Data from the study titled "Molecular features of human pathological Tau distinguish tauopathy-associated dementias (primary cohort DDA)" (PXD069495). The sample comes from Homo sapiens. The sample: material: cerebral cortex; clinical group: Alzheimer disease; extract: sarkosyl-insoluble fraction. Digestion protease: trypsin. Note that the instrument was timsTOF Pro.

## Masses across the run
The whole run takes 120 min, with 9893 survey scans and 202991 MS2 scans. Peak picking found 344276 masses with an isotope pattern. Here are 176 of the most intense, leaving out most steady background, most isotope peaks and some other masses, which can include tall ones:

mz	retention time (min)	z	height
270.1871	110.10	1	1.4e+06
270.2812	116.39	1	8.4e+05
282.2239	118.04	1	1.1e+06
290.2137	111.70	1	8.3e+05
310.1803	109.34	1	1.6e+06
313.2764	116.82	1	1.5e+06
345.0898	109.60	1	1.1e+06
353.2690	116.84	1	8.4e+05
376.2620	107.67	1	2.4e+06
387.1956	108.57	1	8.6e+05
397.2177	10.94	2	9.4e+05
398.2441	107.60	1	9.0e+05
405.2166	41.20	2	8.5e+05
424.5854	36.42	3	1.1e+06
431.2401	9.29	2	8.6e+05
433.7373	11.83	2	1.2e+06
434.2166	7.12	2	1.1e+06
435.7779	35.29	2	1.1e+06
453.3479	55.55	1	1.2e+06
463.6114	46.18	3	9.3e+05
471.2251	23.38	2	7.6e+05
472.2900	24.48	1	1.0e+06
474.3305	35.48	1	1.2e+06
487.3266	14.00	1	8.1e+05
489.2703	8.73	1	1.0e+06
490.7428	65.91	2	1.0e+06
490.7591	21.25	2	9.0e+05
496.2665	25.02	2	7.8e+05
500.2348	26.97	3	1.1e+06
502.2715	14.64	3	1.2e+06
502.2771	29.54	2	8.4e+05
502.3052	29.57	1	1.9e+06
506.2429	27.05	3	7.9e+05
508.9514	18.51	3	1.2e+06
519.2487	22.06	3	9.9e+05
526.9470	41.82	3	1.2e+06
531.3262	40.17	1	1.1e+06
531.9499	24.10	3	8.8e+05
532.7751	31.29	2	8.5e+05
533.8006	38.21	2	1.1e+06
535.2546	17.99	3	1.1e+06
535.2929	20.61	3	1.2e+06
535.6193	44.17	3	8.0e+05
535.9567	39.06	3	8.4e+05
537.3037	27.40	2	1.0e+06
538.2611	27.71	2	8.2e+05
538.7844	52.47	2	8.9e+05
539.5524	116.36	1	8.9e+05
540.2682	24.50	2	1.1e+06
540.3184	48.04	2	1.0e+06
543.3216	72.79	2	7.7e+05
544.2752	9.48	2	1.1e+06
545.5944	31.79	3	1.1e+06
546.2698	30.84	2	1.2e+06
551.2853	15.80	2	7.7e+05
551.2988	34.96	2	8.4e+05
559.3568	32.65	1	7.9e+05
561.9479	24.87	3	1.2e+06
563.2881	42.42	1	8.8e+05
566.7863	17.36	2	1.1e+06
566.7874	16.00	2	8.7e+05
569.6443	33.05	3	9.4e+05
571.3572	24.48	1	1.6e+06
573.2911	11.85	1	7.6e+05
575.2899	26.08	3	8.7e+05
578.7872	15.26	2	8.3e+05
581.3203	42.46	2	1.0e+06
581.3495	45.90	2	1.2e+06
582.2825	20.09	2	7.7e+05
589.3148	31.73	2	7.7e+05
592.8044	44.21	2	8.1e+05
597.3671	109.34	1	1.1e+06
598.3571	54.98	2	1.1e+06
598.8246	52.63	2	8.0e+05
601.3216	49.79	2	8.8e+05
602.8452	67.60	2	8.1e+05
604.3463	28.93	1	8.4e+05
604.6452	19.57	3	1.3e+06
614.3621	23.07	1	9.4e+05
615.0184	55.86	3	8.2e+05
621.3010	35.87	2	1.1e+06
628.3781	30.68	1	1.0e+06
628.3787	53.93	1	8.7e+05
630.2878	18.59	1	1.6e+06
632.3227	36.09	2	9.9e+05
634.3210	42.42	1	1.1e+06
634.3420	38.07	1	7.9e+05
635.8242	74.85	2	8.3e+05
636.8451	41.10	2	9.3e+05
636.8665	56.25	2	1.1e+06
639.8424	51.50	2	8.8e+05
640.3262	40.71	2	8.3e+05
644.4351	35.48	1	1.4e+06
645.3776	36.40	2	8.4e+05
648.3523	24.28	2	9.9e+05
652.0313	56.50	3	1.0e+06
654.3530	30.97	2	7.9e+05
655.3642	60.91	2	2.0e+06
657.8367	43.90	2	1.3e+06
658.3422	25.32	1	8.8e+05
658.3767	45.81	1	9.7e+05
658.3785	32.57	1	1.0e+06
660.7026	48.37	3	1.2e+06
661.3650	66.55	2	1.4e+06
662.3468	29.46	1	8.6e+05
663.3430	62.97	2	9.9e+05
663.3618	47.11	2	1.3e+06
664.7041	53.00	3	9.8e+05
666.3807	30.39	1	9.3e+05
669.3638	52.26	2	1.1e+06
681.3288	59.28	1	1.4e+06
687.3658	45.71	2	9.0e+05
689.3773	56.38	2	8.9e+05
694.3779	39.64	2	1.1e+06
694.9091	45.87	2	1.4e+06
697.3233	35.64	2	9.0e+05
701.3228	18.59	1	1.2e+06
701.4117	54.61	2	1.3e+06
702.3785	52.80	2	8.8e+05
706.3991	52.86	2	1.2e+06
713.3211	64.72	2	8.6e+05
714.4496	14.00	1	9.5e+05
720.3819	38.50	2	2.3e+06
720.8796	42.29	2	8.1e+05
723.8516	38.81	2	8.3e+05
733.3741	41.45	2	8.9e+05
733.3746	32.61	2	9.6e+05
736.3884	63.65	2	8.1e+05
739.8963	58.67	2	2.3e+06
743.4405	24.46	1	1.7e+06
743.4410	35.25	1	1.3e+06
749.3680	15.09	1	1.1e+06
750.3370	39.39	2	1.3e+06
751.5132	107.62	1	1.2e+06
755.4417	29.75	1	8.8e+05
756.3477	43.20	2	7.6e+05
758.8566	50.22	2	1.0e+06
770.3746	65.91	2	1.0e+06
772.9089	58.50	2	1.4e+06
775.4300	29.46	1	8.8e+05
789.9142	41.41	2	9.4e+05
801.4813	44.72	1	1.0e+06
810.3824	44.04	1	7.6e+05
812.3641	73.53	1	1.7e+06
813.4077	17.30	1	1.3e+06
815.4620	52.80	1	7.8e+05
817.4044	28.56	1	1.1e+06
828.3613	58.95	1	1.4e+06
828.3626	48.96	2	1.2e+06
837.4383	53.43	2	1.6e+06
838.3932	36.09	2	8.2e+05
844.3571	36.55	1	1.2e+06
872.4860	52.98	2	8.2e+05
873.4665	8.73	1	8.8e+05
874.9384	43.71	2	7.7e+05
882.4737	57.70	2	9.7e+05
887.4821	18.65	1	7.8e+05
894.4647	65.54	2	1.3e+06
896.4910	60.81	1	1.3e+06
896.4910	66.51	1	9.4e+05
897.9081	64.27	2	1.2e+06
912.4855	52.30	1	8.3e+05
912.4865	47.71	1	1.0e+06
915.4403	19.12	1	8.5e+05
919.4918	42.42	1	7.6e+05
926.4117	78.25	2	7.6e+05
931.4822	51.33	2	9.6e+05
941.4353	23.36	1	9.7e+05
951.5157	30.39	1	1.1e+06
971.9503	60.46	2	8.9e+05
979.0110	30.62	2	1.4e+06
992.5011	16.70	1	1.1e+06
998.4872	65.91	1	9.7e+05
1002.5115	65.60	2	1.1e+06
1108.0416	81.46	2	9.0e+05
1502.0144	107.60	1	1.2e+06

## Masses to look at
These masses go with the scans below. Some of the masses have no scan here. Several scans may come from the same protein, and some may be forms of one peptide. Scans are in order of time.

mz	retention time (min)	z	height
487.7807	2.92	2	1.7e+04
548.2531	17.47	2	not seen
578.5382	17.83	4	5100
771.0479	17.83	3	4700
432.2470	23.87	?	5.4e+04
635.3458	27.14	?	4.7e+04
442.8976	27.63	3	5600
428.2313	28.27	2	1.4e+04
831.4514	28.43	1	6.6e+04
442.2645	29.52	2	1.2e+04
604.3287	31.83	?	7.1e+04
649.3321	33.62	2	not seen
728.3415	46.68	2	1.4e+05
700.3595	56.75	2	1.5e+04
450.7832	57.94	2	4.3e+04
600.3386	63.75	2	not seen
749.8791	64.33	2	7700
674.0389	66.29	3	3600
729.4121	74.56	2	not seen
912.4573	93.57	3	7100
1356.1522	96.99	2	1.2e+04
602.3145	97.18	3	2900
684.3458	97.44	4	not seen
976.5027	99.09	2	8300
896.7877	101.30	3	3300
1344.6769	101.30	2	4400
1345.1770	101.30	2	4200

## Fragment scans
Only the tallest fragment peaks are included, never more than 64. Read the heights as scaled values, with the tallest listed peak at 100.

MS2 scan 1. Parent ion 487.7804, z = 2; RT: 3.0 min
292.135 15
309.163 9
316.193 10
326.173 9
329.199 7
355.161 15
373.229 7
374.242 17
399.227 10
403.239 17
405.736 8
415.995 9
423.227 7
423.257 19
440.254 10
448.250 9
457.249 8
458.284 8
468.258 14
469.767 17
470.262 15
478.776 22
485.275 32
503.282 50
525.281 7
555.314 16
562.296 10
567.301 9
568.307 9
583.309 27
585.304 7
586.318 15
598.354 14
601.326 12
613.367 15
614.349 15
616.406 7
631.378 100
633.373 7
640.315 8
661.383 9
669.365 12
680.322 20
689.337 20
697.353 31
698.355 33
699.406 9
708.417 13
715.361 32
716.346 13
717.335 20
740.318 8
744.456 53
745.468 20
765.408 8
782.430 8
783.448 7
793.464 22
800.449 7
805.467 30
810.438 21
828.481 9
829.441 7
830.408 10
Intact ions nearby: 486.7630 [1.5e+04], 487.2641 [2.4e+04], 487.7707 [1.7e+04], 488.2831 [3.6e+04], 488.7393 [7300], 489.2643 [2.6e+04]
Rank 1: ETIKENIK (prob. 99%)
From: WD repeat-containing protein 7 (WDR7, Q9Y4E6)
Peaks accounted for:
316.193: y5^2
326.173: b3-18
374.242: y3
423.257: y7^2
478.776: precursor-18^2
485.275: y4-18
503.282: y4
583.309: b5-18
601.326: b5
613.367: y5-18
614.349: y5-17
631.378: y5
697.353: b6-18
715.361: b6
744.456: y6
810.438: b7-18
828.481: y7-17

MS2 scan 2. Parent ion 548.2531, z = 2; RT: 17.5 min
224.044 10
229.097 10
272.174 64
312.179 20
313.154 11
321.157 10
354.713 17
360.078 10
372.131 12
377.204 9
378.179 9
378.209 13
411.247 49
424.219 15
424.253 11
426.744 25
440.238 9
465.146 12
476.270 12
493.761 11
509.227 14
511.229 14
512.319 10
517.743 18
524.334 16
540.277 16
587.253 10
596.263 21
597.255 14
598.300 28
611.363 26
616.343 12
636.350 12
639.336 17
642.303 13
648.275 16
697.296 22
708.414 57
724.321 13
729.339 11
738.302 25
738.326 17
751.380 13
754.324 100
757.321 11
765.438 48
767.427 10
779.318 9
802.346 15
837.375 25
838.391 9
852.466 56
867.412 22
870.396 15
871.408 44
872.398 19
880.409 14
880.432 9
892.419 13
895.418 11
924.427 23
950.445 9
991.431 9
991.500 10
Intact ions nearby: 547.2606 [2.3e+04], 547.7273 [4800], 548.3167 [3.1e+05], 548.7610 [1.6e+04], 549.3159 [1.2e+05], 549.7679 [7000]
Rank 1: NGGLGTSMGC(pam)K (prob. 99%)
From: UTP--glucose-1-phosphate uridylyltransferase (UGP2, Q16851)
Peaks accounted for:
229.097: b3
321.157: y2
378.179: y3
509.227: y4
596.263: y5
697.296: y6
754.324: y7
757.321: b9-18
867.412: y8
924.427: y9

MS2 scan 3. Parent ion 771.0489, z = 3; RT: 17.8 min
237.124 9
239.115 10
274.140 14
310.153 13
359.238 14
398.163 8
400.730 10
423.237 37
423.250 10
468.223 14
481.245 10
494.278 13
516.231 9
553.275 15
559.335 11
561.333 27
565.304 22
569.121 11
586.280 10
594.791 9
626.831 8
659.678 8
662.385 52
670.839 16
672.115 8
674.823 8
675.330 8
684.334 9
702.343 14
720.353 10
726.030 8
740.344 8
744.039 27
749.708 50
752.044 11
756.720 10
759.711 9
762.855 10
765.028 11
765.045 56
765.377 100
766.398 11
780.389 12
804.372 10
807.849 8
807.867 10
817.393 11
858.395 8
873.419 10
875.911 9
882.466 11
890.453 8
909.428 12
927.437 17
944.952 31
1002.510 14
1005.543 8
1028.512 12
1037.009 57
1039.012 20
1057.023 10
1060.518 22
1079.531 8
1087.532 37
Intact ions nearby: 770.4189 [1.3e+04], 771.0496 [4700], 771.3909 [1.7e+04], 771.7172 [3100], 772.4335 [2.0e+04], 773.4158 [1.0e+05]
Rank 1: HTALAANTQSQQNM(ox)HTTTLAR (prob. 99%)
From: WD repeat-containing protein 7 (WDR7, Q9Y4E6)
Peaks accounted for:
239.115: b2
310.153: b3
359.238: y3
423.237: b4
494.278: b5
553.275: b11-18^2
561.333: y5
565.304: b6
586.280: y10-17^2
594.791: y10^2
662.385: y6
674.823: b13-17^2
675.330: b13-17^2+i
702.343: y12^2
749.708: precursor-64^3
765.045: precursor-18^3
765.377: precursor-17^3
780.389: b8
875.911: b16^2
890.453: b9-18
909.428: y16^2
944.952: y17^2
1028.512: y19-17^2
1037.009: y19^2
1060.518: y9
1087.532: y20^2

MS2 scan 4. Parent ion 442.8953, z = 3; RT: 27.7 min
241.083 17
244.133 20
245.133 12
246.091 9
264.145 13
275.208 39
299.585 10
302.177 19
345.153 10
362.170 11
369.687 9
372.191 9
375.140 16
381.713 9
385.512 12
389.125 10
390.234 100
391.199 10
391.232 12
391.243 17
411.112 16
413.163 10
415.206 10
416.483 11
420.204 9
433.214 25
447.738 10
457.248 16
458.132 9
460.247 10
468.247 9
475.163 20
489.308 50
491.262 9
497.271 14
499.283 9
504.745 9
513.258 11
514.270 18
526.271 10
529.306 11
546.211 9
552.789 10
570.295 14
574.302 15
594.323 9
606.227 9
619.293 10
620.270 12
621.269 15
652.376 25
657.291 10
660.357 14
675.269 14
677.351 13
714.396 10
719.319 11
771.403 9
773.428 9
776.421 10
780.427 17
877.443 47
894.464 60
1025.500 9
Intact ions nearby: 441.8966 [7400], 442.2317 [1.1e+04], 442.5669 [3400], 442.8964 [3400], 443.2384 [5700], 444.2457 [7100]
Rank 1: TSLMNQYVN(deam)KK (prob. 99%)
From: Ras-related protein Rab-7a (RAB7A, P51149)
Peaks accounted for:
245.133: LM internal
246.091: MN internal
275.208: y2
302.177: b3
390.234: y3
391.199: QYV internal
415.206: b4-18
433.214: b4
447.738: y7^2
489.308: y4
504.745: y8-17^2
513.258: y8^2
652.376: y5
657.291: b6-18
780.427: y6
877.443: y7-17
894.464: y7
1025.500: y8

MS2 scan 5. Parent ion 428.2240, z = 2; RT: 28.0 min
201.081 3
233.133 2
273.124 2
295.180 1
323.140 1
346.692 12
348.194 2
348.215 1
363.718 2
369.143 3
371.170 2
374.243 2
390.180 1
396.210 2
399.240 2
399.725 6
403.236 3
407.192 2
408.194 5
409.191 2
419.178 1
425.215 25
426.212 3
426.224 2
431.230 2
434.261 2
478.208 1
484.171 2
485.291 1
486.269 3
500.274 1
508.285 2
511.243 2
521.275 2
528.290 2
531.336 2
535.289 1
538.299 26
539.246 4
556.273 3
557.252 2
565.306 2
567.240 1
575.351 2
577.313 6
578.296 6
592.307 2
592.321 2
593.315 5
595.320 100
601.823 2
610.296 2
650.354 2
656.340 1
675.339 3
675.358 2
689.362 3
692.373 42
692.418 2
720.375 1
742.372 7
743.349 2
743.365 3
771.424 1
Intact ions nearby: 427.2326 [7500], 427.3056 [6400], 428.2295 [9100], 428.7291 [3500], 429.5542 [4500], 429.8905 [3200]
Rank 1: YPGLYSR (prob. 90%)
From: Alpha-mannosidase 2C1 (MAN2C1, Q9NTJ4)
Peaks accounted for:
346.692: y6^2
403.236: a4
425.215: y3
431.230: b4
521.275: y4-17
538.299: y4
577.313: y5-18
578.296: y5-17
595.320: y5
692.373: y6

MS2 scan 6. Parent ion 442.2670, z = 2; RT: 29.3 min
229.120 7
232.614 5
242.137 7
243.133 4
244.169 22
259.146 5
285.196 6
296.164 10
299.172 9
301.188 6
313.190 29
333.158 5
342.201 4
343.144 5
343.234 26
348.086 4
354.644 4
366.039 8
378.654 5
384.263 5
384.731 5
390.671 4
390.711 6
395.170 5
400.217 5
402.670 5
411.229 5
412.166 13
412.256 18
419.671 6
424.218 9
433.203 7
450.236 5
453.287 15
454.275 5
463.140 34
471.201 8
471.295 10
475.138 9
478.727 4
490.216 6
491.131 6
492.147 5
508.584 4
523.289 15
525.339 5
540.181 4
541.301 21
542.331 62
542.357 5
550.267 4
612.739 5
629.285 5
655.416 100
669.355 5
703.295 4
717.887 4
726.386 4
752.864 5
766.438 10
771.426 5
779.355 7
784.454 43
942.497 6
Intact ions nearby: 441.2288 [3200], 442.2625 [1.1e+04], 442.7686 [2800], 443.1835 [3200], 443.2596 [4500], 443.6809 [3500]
Rank 1: VEIAQVPK (prob. 99%)
From: UTP--glucose-1-phosphate uridylyltransferase (UGP2, Q16851)
Peaks accounted for:
229.120: b2
243.133: EI internal
244.169: y2
299.172: AQV internal
313.190: IAQ internal
342.201: b3
343.234: y3
412.256: IAQV internal
453.287: y4-18
454.275: y4-17
471.295: y4
523.289: b5-18
541.301: b5
542.331: y5
655.416: y6
766.438: y7-18
784.454: y7

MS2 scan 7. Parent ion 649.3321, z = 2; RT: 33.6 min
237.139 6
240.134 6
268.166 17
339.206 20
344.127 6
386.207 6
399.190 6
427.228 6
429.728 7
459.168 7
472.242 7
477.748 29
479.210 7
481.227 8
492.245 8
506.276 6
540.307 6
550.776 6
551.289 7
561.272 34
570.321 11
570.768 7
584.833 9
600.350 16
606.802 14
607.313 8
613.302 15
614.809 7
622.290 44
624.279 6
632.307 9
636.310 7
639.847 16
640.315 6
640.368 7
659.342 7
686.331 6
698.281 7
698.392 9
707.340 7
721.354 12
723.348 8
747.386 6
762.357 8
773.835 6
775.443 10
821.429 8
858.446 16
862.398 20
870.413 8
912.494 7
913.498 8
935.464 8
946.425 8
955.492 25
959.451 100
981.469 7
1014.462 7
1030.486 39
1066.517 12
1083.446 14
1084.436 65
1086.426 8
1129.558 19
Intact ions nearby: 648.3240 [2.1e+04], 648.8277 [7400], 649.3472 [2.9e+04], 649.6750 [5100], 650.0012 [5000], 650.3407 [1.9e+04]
Rank 1: APVAPTEAPDMAK (prob. 99%)
From: Protein unc-13 homolog A (UNC13A, Q9UPW8)
Peaks accounted for:
268.166: b3
339.206: b4
344.127: PDM internal
399.190: APTE internal
561.272: y5
632.307: y6
862.398: y8
959.451: y9
1030.486: y10
1129.558: y11

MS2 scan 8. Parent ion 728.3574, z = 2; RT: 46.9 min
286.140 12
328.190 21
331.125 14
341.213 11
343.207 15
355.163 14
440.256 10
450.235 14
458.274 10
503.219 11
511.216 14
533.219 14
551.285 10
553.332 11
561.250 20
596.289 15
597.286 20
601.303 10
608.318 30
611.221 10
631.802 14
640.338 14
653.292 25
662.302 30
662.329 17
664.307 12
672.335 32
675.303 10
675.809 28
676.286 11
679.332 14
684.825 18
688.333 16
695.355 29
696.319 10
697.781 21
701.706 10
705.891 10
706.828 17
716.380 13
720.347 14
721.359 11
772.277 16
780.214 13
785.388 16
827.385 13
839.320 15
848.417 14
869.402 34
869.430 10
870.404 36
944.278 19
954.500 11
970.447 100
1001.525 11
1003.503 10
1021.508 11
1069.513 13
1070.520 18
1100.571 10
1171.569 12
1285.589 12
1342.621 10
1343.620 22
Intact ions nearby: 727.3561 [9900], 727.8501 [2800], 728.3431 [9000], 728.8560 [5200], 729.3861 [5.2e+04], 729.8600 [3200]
Rank 1: IGDTVTC(pam)VC(pam)QFK (prob. 99%)
From: Tomoregulin-2 (TMEFF2, Q9UIK5)
Peaks accounted for:
286.140: b3
596.289: y4
695.355: y5
869.402: y6
870.404: y6+i
970.447: y7
1069.513: y8
1285.589: y10
1342.621: y11

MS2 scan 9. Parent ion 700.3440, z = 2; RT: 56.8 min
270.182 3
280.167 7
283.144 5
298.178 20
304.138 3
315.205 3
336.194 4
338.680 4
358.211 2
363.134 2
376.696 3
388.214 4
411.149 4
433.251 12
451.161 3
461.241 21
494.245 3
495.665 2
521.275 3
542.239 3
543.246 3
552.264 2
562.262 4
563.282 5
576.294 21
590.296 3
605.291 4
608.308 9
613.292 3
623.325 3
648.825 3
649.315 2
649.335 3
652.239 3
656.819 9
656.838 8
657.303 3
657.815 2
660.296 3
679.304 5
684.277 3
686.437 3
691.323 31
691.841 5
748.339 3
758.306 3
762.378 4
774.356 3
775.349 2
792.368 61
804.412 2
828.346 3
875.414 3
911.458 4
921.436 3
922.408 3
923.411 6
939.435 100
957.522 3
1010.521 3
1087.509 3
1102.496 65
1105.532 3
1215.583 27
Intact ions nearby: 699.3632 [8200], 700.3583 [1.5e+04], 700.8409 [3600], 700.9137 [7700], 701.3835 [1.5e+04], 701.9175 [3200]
Rank 1: SPLYFTDC(pam)NLR (prob. 99%)
From: Alpha-mannosidase 2C1 (MAN2C1, Q9NTJ4)
Peaks accounted for:
270.182: a3
280.167: b3-18
298.178: b3
461.241: b4
521.275: PLYF internal
543.246: y8-17^2
576.294: y4
590.296: b5-18
608.308: b5
656.819: y10^2
691.323: y5
774.356: y6-18
775.349: y6-17
792.368: y6
921.436: y7-18
922.408: y7-17
939.435: y7
1102.496: y8
1215.583: y9

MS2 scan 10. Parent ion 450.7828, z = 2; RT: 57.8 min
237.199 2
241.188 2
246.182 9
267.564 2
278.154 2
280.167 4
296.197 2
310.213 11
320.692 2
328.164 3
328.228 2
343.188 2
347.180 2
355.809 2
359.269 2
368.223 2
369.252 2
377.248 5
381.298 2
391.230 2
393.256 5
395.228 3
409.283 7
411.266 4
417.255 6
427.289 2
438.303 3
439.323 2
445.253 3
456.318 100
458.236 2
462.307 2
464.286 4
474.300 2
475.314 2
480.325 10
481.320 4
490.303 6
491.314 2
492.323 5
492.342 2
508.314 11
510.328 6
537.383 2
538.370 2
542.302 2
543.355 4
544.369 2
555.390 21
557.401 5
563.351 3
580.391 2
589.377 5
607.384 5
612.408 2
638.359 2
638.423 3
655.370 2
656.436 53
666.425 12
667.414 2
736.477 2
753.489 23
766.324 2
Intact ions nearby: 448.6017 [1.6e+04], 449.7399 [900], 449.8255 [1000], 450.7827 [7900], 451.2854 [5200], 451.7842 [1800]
Rank 1: FPTVPLVK (prob. 99%)
From: UTP--glucose-1-phosphate uridylyltransferase (UGP2, Q16851)
Peaks accounted for:
246.182: y2
310.213: VPL internal
328.164: b3-18
359.269: y3
377.248: y7^2
395.228: PTVP internal
409.283: VPLV internal
445.253: b4
456.318: y4
508.314: PTVPL internal
538.370: y5-17
542.302: b5
555.390: y5
607.384: PTVPLV internal
638.423: y6-18
656.436: y6
753.489: y7

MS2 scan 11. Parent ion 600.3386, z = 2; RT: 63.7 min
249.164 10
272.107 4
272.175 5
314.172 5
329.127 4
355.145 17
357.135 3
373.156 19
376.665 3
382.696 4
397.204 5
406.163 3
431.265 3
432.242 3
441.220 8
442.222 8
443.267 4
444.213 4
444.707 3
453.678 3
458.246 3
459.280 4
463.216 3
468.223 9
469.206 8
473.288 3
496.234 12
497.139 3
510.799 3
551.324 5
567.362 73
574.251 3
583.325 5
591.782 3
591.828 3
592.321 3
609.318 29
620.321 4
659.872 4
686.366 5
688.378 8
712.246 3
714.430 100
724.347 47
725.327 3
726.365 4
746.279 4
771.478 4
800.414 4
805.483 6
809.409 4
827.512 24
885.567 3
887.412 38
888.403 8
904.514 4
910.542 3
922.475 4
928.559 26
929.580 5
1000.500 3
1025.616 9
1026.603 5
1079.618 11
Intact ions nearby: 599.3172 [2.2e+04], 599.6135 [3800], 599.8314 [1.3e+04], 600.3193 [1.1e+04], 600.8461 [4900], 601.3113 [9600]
Rank 1: C(pam)PTIFPVVPR (prob. 99%)
From: Long-chain-fatty-acid--CoA ligase 6 (ACSL6, Q9UKU0)
Peaks accounted for:
272.107: b2
272.175: y2
355.145: b3-18
373.156: b3
443.267: FPVV internal
468.223: b4-18
567.362: y5
591.828: precursor-17^2
714.430: y6
827.512: y7
910.542: y8-18
928.559: y8
1025.616: y9

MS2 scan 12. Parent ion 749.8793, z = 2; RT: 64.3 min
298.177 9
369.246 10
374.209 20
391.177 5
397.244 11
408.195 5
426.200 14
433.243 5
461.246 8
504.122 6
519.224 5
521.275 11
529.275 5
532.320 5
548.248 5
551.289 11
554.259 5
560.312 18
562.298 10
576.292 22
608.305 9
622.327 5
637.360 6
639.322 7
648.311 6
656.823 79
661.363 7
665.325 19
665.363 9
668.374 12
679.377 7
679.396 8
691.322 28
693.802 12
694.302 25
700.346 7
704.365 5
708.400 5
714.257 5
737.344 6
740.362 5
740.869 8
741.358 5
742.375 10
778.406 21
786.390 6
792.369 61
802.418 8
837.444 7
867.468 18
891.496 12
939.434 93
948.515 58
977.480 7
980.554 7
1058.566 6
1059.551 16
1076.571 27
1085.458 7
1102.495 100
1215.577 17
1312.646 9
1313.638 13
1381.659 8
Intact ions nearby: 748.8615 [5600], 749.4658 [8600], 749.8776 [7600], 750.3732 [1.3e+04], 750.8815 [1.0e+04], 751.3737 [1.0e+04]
Against scan 9, the neutral mass is about 99.07 Da heavier. Shared peaks include scan 9's y4, y5, y6, y7, y8, y9 and y10^2. Moved by the same mass: scan 9's b3 to 397.244 (b4 here), b4 to 560.312 (b5 here).
Rank 1: VSPLYFTDC(pam)NLR (prob. 99%)
From: Alpha-mannosidase 2C1 (MAN2C1, Q9NTJ4)
Peaks accounted for:
298.177: SPL internal
374.209: PLY internal
397.244: b4
521.275: PLYF internal
560.312: b5
576.292: y4
608.305: y9^2
622.327: PLYFT internal
648.311: y10-17^2
656.823: y10^2
691.322: y5
700.346: y11^2
740.869: precursor-18^2
741.358: precursor-17^2
792.369: y6
939.434: y7
1085.458: y8-17
1102.495: y8
1215.577: y9
1312.646: y10
1313.638: y10+i
1381.659: y11-18

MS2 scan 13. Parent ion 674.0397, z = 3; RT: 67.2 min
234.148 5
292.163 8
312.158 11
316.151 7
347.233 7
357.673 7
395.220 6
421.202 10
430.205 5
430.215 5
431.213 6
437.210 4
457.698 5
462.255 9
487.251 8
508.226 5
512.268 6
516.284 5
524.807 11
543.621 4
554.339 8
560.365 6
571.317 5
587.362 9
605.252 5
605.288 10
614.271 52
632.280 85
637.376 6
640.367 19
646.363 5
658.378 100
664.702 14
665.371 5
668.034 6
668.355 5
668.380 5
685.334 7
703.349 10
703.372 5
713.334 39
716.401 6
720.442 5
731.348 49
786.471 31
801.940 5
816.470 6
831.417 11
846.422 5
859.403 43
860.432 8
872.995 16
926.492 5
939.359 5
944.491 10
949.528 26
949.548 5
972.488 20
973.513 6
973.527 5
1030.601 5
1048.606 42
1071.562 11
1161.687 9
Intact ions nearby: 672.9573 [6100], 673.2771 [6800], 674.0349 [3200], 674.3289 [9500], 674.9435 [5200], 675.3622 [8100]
Rank 1: no confident match

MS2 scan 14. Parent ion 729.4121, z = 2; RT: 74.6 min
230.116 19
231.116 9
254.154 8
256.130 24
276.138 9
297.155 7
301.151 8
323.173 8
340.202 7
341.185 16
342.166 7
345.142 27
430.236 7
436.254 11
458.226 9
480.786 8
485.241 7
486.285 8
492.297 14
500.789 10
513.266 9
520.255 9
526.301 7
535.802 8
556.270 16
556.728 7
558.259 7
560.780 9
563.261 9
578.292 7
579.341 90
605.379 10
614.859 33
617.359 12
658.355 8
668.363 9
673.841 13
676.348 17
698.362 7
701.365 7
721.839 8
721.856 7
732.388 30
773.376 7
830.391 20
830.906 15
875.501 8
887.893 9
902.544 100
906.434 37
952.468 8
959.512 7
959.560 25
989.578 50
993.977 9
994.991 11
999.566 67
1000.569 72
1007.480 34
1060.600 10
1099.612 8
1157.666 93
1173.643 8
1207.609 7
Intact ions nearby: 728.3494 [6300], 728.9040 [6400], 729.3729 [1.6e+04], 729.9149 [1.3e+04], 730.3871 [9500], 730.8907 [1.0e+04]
Rank 1: TGAAPASPTVLGFLR (prob. 99%)
From: Long-chain-fatty-acid--CoA ligase 6 (ACSL6, Q9UKU0)
Peaks accounted for:
230.116: b3
256.130: PAS internal
297.155: GAAP internal
301.151: b4
486.285: y9-18^2
492.297: y4
556.270: b7
579.341: y11^2
605.379: y5
614.859: y12^2
902.544: y8
989.578: y9
1060.600: y10
1157.666: y11

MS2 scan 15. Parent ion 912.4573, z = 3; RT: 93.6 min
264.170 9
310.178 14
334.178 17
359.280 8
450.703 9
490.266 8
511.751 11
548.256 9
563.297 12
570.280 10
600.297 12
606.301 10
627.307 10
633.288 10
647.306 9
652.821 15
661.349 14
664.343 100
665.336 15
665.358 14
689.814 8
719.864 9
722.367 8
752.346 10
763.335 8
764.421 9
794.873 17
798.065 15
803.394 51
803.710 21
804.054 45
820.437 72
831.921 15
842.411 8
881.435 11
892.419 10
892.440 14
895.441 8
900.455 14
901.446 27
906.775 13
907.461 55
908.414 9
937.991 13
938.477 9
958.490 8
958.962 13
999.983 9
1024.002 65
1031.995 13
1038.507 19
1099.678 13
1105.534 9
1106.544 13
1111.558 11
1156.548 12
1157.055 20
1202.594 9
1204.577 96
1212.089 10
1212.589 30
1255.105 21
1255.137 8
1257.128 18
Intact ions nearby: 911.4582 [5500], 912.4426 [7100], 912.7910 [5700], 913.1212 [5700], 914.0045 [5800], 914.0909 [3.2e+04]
Rank 1: LP(ox)TPTYGDLN(deam)HLVSATMSGVTTC(pam)LR (prob. 90%)
From: Tubulin beta-8 chain (TUBB8, Q3ZCM7) (or a close relative)
Peaks accounted for:
310.178: b3-18
563.297: y4
570.280: y10^2
633.288: P(ox)TPTYG internal
647.306: PTYGDL internal
664.343: y5
719.864: b13^2
803.394: y22^3
820.437: y7
881.435: y16^2
906.775: precursor-17^3
907.461: y8
1024.002: y19^2
1038.507: y9
1105.534: y20^2
1204.577: y22^2
1255.105: y23^2

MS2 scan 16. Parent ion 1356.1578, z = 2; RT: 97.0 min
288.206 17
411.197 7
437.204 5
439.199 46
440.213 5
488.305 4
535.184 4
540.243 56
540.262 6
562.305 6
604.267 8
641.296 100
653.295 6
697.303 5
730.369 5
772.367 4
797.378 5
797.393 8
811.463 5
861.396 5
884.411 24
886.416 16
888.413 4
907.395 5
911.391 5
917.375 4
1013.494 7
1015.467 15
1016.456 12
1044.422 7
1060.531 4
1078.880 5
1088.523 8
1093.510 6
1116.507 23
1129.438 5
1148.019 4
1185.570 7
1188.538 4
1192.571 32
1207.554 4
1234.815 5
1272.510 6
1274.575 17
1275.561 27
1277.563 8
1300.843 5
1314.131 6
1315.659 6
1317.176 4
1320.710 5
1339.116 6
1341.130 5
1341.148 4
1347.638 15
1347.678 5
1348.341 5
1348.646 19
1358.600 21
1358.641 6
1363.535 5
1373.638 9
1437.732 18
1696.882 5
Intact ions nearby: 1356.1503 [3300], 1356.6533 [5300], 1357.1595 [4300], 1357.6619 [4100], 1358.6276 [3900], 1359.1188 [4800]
Rank 1: LP(ox)TPTYGDLNHLVSATMSGVTTC(triox)LR (prob. 35%) / LPTP(ox)TYGDLNHLVSATMSGVTTC(triox)LR (prob. 5%)
Positional isomers that this scan does not fully resolve.
From: Tubulin beta-8 chain (TUBB8, Q3ZCM7) (or a close relative), if the peptide is right
Fragments explained for the first candidate:
288.206: y2
439.199: y3
540.243: y4
641.296: y5
797.378: y7
861.396: b8
884.411: y8
1015.467: y9
1060.531: a10
1088.523: b10
1093.510: y20^2
1116.507: y10
1192.571: y22^2
1207.554: b11-18
1274.575: y12
1347.638: precursor-17^2
1373.638: y13
1437.732: b13
1696.882: b16

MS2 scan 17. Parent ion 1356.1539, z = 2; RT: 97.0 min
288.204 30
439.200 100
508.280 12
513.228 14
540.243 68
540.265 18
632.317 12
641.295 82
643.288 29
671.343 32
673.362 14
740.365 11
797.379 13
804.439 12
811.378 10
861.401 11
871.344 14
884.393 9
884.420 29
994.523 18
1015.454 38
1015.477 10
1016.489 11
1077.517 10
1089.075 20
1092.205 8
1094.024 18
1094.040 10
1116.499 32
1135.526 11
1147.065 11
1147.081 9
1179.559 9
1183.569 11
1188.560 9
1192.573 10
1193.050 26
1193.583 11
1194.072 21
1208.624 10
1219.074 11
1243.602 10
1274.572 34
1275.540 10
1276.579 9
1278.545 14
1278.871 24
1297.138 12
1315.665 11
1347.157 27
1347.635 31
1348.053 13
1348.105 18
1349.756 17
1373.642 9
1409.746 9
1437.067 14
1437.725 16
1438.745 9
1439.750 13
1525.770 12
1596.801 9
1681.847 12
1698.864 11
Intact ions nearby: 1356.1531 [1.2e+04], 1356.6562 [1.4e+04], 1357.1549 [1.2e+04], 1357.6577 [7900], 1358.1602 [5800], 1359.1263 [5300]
Rank 1: LP(ox)TPTYGDLNHLVSATMSGVTTC(triox)LR (prob. 35%)
From: Tubulin beta-8 chain (TUBB8, Q3ZCM7) (or a close relative), if the peptide is right
Peaks accounted for:
288.204: y2
439.200: y3
508.280: b5-18
540.243: y4
641.295: y5
671.343: b6-18
740.365: y6
797.379: y7
861.401: b8
884.420: y8
1015.454: y9
1077.517: b21-18^2
1116.499: y10
1135.526: y21-17^2
1183.569: y22-18^2
1192.573: y22^2
1274.572: y12
1347.157: precursor-18^2
1347.635: precursor-17^2
1373.642: y13
1409.746: a13
1437.725: b13

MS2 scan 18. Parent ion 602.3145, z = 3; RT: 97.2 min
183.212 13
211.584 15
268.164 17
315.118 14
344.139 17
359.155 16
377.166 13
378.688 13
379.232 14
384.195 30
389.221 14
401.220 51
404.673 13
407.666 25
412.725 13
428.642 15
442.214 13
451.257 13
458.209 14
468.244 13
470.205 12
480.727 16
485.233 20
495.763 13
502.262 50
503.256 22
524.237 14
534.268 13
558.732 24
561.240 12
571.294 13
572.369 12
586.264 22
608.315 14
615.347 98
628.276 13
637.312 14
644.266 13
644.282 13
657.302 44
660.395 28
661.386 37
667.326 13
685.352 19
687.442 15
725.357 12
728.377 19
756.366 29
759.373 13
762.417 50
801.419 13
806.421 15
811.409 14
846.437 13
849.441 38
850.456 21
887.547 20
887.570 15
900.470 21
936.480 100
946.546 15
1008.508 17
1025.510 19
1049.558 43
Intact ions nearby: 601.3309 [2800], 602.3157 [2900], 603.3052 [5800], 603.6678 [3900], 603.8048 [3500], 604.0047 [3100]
Rank 1: GASC(pam)PVAVLSSFLTPER (prob. 99%)
From: Alpha-mannosidase 2C1 (MAN2C1, Q9NTJ4)
Peaks accounted for:
268.164: PVA internal
384.195: y3-17
401.220: y3
442.214: C(pam)PVA internal
458.209: SC(pam)PV internal
485.233: y4-17
502.262: y4
586.264: b6
615.347: y5
657.302: b7
728.377: a8
756.366: b8
762.417: y6
849.441: y7
936.480: y8
1025.510: b11-18
1049.558: y9

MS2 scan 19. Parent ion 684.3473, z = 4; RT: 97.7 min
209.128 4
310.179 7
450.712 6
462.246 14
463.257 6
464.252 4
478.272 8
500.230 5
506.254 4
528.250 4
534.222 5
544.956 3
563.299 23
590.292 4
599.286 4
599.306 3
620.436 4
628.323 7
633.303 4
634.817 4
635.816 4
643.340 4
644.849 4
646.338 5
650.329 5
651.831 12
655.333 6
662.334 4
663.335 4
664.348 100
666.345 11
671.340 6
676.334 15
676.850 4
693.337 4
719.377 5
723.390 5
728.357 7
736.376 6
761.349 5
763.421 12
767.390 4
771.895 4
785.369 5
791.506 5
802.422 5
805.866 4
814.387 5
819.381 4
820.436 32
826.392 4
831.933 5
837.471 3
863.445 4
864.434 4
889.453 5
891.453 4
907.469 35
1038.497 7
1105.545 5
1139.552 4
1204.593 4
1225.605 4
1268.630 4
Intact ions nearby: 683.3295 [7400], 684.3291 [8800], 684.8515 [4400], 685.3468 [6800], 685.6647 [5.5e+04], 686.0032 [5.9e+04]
Rank 1: LP(ox)TPTYGDLNHLVSATMSGVTTC(pam)LR (prob. 35%) / LPTP(ox)TYGDLNHLVSATMSGVTTC(pam)LR (prob. 5%)
Positional isomers that this scan does not fully resolve.
From: Tubulin beta-8 chain (TUBB8, Q3ZCM7) (or a close relative), if the peptide is right
Fragments explained for the first candidate:
209.128: b2-18
310.179: b3-18
462.246: y3
534.222: PTYGD internal
563.299: y4
646.338: y5-18
664.348: y5
671.340: b6-18
719.377: b13^2
728.357: b7-18
763.421: y6
802.422: y7-18
820.436: y7
889.453: y8-18
907.469: y8
1038.497: y9
1139.552: y10
1225.605: b11

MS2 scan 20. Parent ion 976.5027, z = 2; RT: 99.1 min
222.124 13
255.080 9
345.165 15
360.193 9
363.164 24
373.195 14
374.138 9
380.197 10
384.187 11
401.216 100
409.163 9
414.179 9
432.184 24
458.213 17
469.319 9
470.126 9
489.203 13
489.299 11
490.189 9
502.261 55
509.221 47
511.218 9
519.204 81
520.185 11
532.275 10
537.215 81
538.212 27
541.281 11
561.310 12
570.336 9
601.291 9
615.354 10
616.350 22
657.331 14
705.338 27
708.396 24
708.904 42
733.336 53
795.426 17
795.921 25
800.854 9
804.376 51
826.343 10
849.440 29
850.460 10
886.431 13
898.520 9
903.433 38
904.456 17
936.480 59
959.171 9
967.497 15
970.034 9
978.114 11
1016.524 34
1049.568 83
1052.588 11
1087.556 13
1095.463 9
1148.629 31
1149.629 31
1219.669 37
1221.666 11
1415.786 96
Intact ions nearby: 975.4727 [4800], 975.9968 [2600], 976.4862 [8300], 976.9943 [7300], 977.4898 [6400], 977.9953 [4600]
Against scan 18, this peptide measures about 147.07 Da heavier. Shared peaks include scan 18's y3, y4, y5, y7, y8 and y9. Shifted by that mass: that scan's b6 to 733.336 (b7 here), b7 to 804.376 (b8 here), b8 to 903.433 (b9 here).
Rank 1: FGASC(pam)PVAVLSSFLTPER (prob. 99%)
From: Alpha-mannosidase 2C1 (MAN2C1, Q9NTJ4)
Peaks accounted for:
363.164: b4
384.187: y3-17
401.216: y3
502.261: y4
509.221: a5
519.204: b5-18
537.215: b5
615.354: y5
705.338: a7
708.396: y13^2
733.336: b7
795.426: y14^2
795.921: y14^2+i
804.376: b8
849.440: y7
903.433: b9
936.480: y8
967.497: precursor-18^2
1016.524: b10
1049.568: y9
1148.629: y10
1149.629: y10+i
1219.669: y11
1415.786: y13

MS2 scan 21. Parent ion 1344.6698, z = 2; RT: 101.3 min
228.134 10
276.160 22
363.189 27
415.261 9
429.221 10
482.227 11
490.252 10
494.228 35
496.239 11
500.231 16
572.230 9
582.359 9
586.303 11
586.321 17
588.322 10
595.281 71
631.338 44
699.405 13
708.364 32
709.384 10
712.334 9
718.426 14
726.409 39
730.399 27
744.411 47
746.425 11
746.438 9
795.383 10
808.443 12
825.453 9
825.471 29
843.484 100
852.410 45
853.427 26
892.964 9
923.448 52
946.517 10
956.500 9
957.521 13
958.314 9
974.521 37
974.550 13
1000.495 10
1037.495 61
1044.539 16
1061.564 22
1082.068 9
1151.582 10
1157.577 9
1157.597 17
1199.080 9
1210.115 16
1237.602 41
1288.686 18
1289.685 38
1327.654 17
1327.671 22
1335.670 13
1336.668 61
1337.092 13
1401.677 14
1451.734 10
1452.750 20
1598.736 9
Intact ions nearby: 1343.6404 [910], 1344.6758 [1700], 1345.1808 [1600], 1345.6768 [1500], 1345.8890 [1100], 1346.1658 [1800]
Rank 1: TTSDLLLVMSNLYSLNAGSLTMSEK (prob. 90%)
From: UTP--glucose-1-phosphate uridylyltransferase (UGP2, Q16851)
Peaks accounted for:
228.134: NL internal
276.160: y2
363.189: y3
494.228: y4
500.231: b5-18
595.281: y5
631.338: b6
708.364: y6
726.409: b7-18
744.411: b7
795.383: y7
825.471: b8-18
843.484: b8
852.410: y8
923.448: y9
956.500: b9-18
974.521: b9
1037.495: y10
1061.564: b10
1157.597: b11-18
1237.602: y12
1288.686: b12
1335.670: precursor-18^2
1451.734: b13

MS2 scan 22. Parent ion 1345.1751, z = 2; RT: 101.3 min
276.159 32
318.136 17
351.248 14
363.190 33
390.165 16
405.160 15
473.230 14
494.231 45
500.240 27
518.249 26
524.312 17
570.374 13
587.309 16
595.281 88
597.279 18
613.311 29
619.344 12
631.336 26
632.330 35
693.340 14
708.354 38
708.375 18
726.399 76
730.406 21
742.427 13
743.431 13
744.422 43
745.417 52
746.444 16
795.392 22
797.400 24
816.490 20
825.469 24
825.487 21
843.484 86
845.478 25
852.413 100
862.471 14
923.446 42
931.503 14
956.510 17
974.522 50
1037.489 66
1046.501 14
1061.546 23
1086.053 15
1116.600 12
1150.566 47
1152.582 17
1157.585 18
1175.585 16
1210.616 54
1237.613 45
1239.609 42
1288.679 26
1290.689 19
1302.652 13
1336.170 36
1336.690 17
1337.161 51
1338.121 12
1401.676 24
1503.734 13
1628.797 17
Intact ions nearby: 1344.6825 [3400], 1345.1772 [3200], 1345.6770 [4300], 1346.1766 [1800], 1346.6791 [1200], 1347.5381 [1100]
Rank 1: no confident match

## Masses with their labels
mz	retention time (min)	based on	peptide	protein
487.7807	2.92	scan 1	ETIKENIK	WDR7
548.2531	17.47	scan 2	NGGLGTSMGC(pam)K	UGP2
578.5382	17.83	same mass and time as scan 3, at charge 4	HTALAANTQSQQNM(ox)HTTTLAR	WDR7
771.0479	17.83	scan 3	HTALAANTQSQQNM(ox)HTTTLAR	WDR7
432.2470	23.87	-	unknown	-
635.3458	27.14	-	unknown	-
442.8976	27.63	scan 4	TSLMNQYVN(deam)KK	RAB7A
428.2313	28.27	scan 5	YPGLYSR	MAN2C1
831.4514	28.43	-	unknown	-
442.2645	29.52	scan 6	VEIAQVPK	UGP2
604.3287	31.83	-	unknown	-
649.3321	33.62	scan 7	APVAPTEAPDMAK	UNC13A
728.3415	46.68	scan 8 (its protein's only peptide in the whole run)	IGDTVTC(pam)VC(pam)QFK	TMEFF2 (rests on one peptide)
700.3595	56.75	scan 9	SPLYFTDC(pam)NLR	MAN2C1
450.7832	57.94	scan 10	FPTVPLVK	UGP2
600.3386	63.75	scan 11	C(pam)PTIFPVVPR	ACSL6
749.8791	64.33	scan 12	VSPLYFTDC(pam)NLR	MAN2C1
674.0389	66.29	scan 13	unknown	-
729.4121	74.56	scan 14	TGAAPASPTVLGFLR	ACSL6
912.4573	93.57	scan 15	LP(ox)TPTYGDLN(deam)HLVSATMSGVTTC(pam)LR	TUBB8 (or a close relative)
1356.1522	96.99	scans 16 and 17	LP(ox)TPTYGDLNHLVSATMSGVTTC(triox)LR (only a guess)	TUBB8 (or a close relative), if the peptide is right
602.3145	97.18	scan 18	GASC(pam)PVAVLSSFLTPER	MAN2C1
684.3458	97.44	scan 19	LP(ox)TPTYGDLNHLVSATMSGVTTC(pam)LR (only a guess)	TUBB8 (or a close relative), if the peptide is right
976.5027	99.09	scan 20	FGASC(pam)PVAVLSSFLTPER	MAN2C1
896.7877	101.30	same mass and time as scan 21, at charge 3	TTSDLLLVMSNLYSLNAGSLTMSEK	UGP2
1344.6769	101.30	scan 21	TTSDLLLVMSNLYSLNAGSLTMSEK	UGP2
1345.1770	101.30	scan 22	unknown	-

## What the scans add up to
- Scans 1 and 3: 2 peptides of WD repeat-containing protein 7 (WDR7, Q9Y4E6). These scans cover residues 748-755 and 1281-1301 of its 1490 residues.
- Scans 2, 6, 10 and 21: 4 peptides of UTP--glucose-1-phosphate uridylyltransferase (UGP2, Q16851). These scans cover residues 114-124, 305-312, 397-421 and 424-431 of its 508 residues.
- Scans 5, 9, 12, 18 and 20: 5 peptides of Alpha-mannosidase 2C1 (MAN2C1, Q9NTJ4). These scans cover residues 21-32, 36-53 and 310-316 of its 1040 residues.
- Scans 11 and 14: 2 peptides of Long-chain-fatty-acid--CoA ligase 6 (ACSL6, Q9UKU0). These scans cover residues 359-368 and 433-447 of its 697 residues.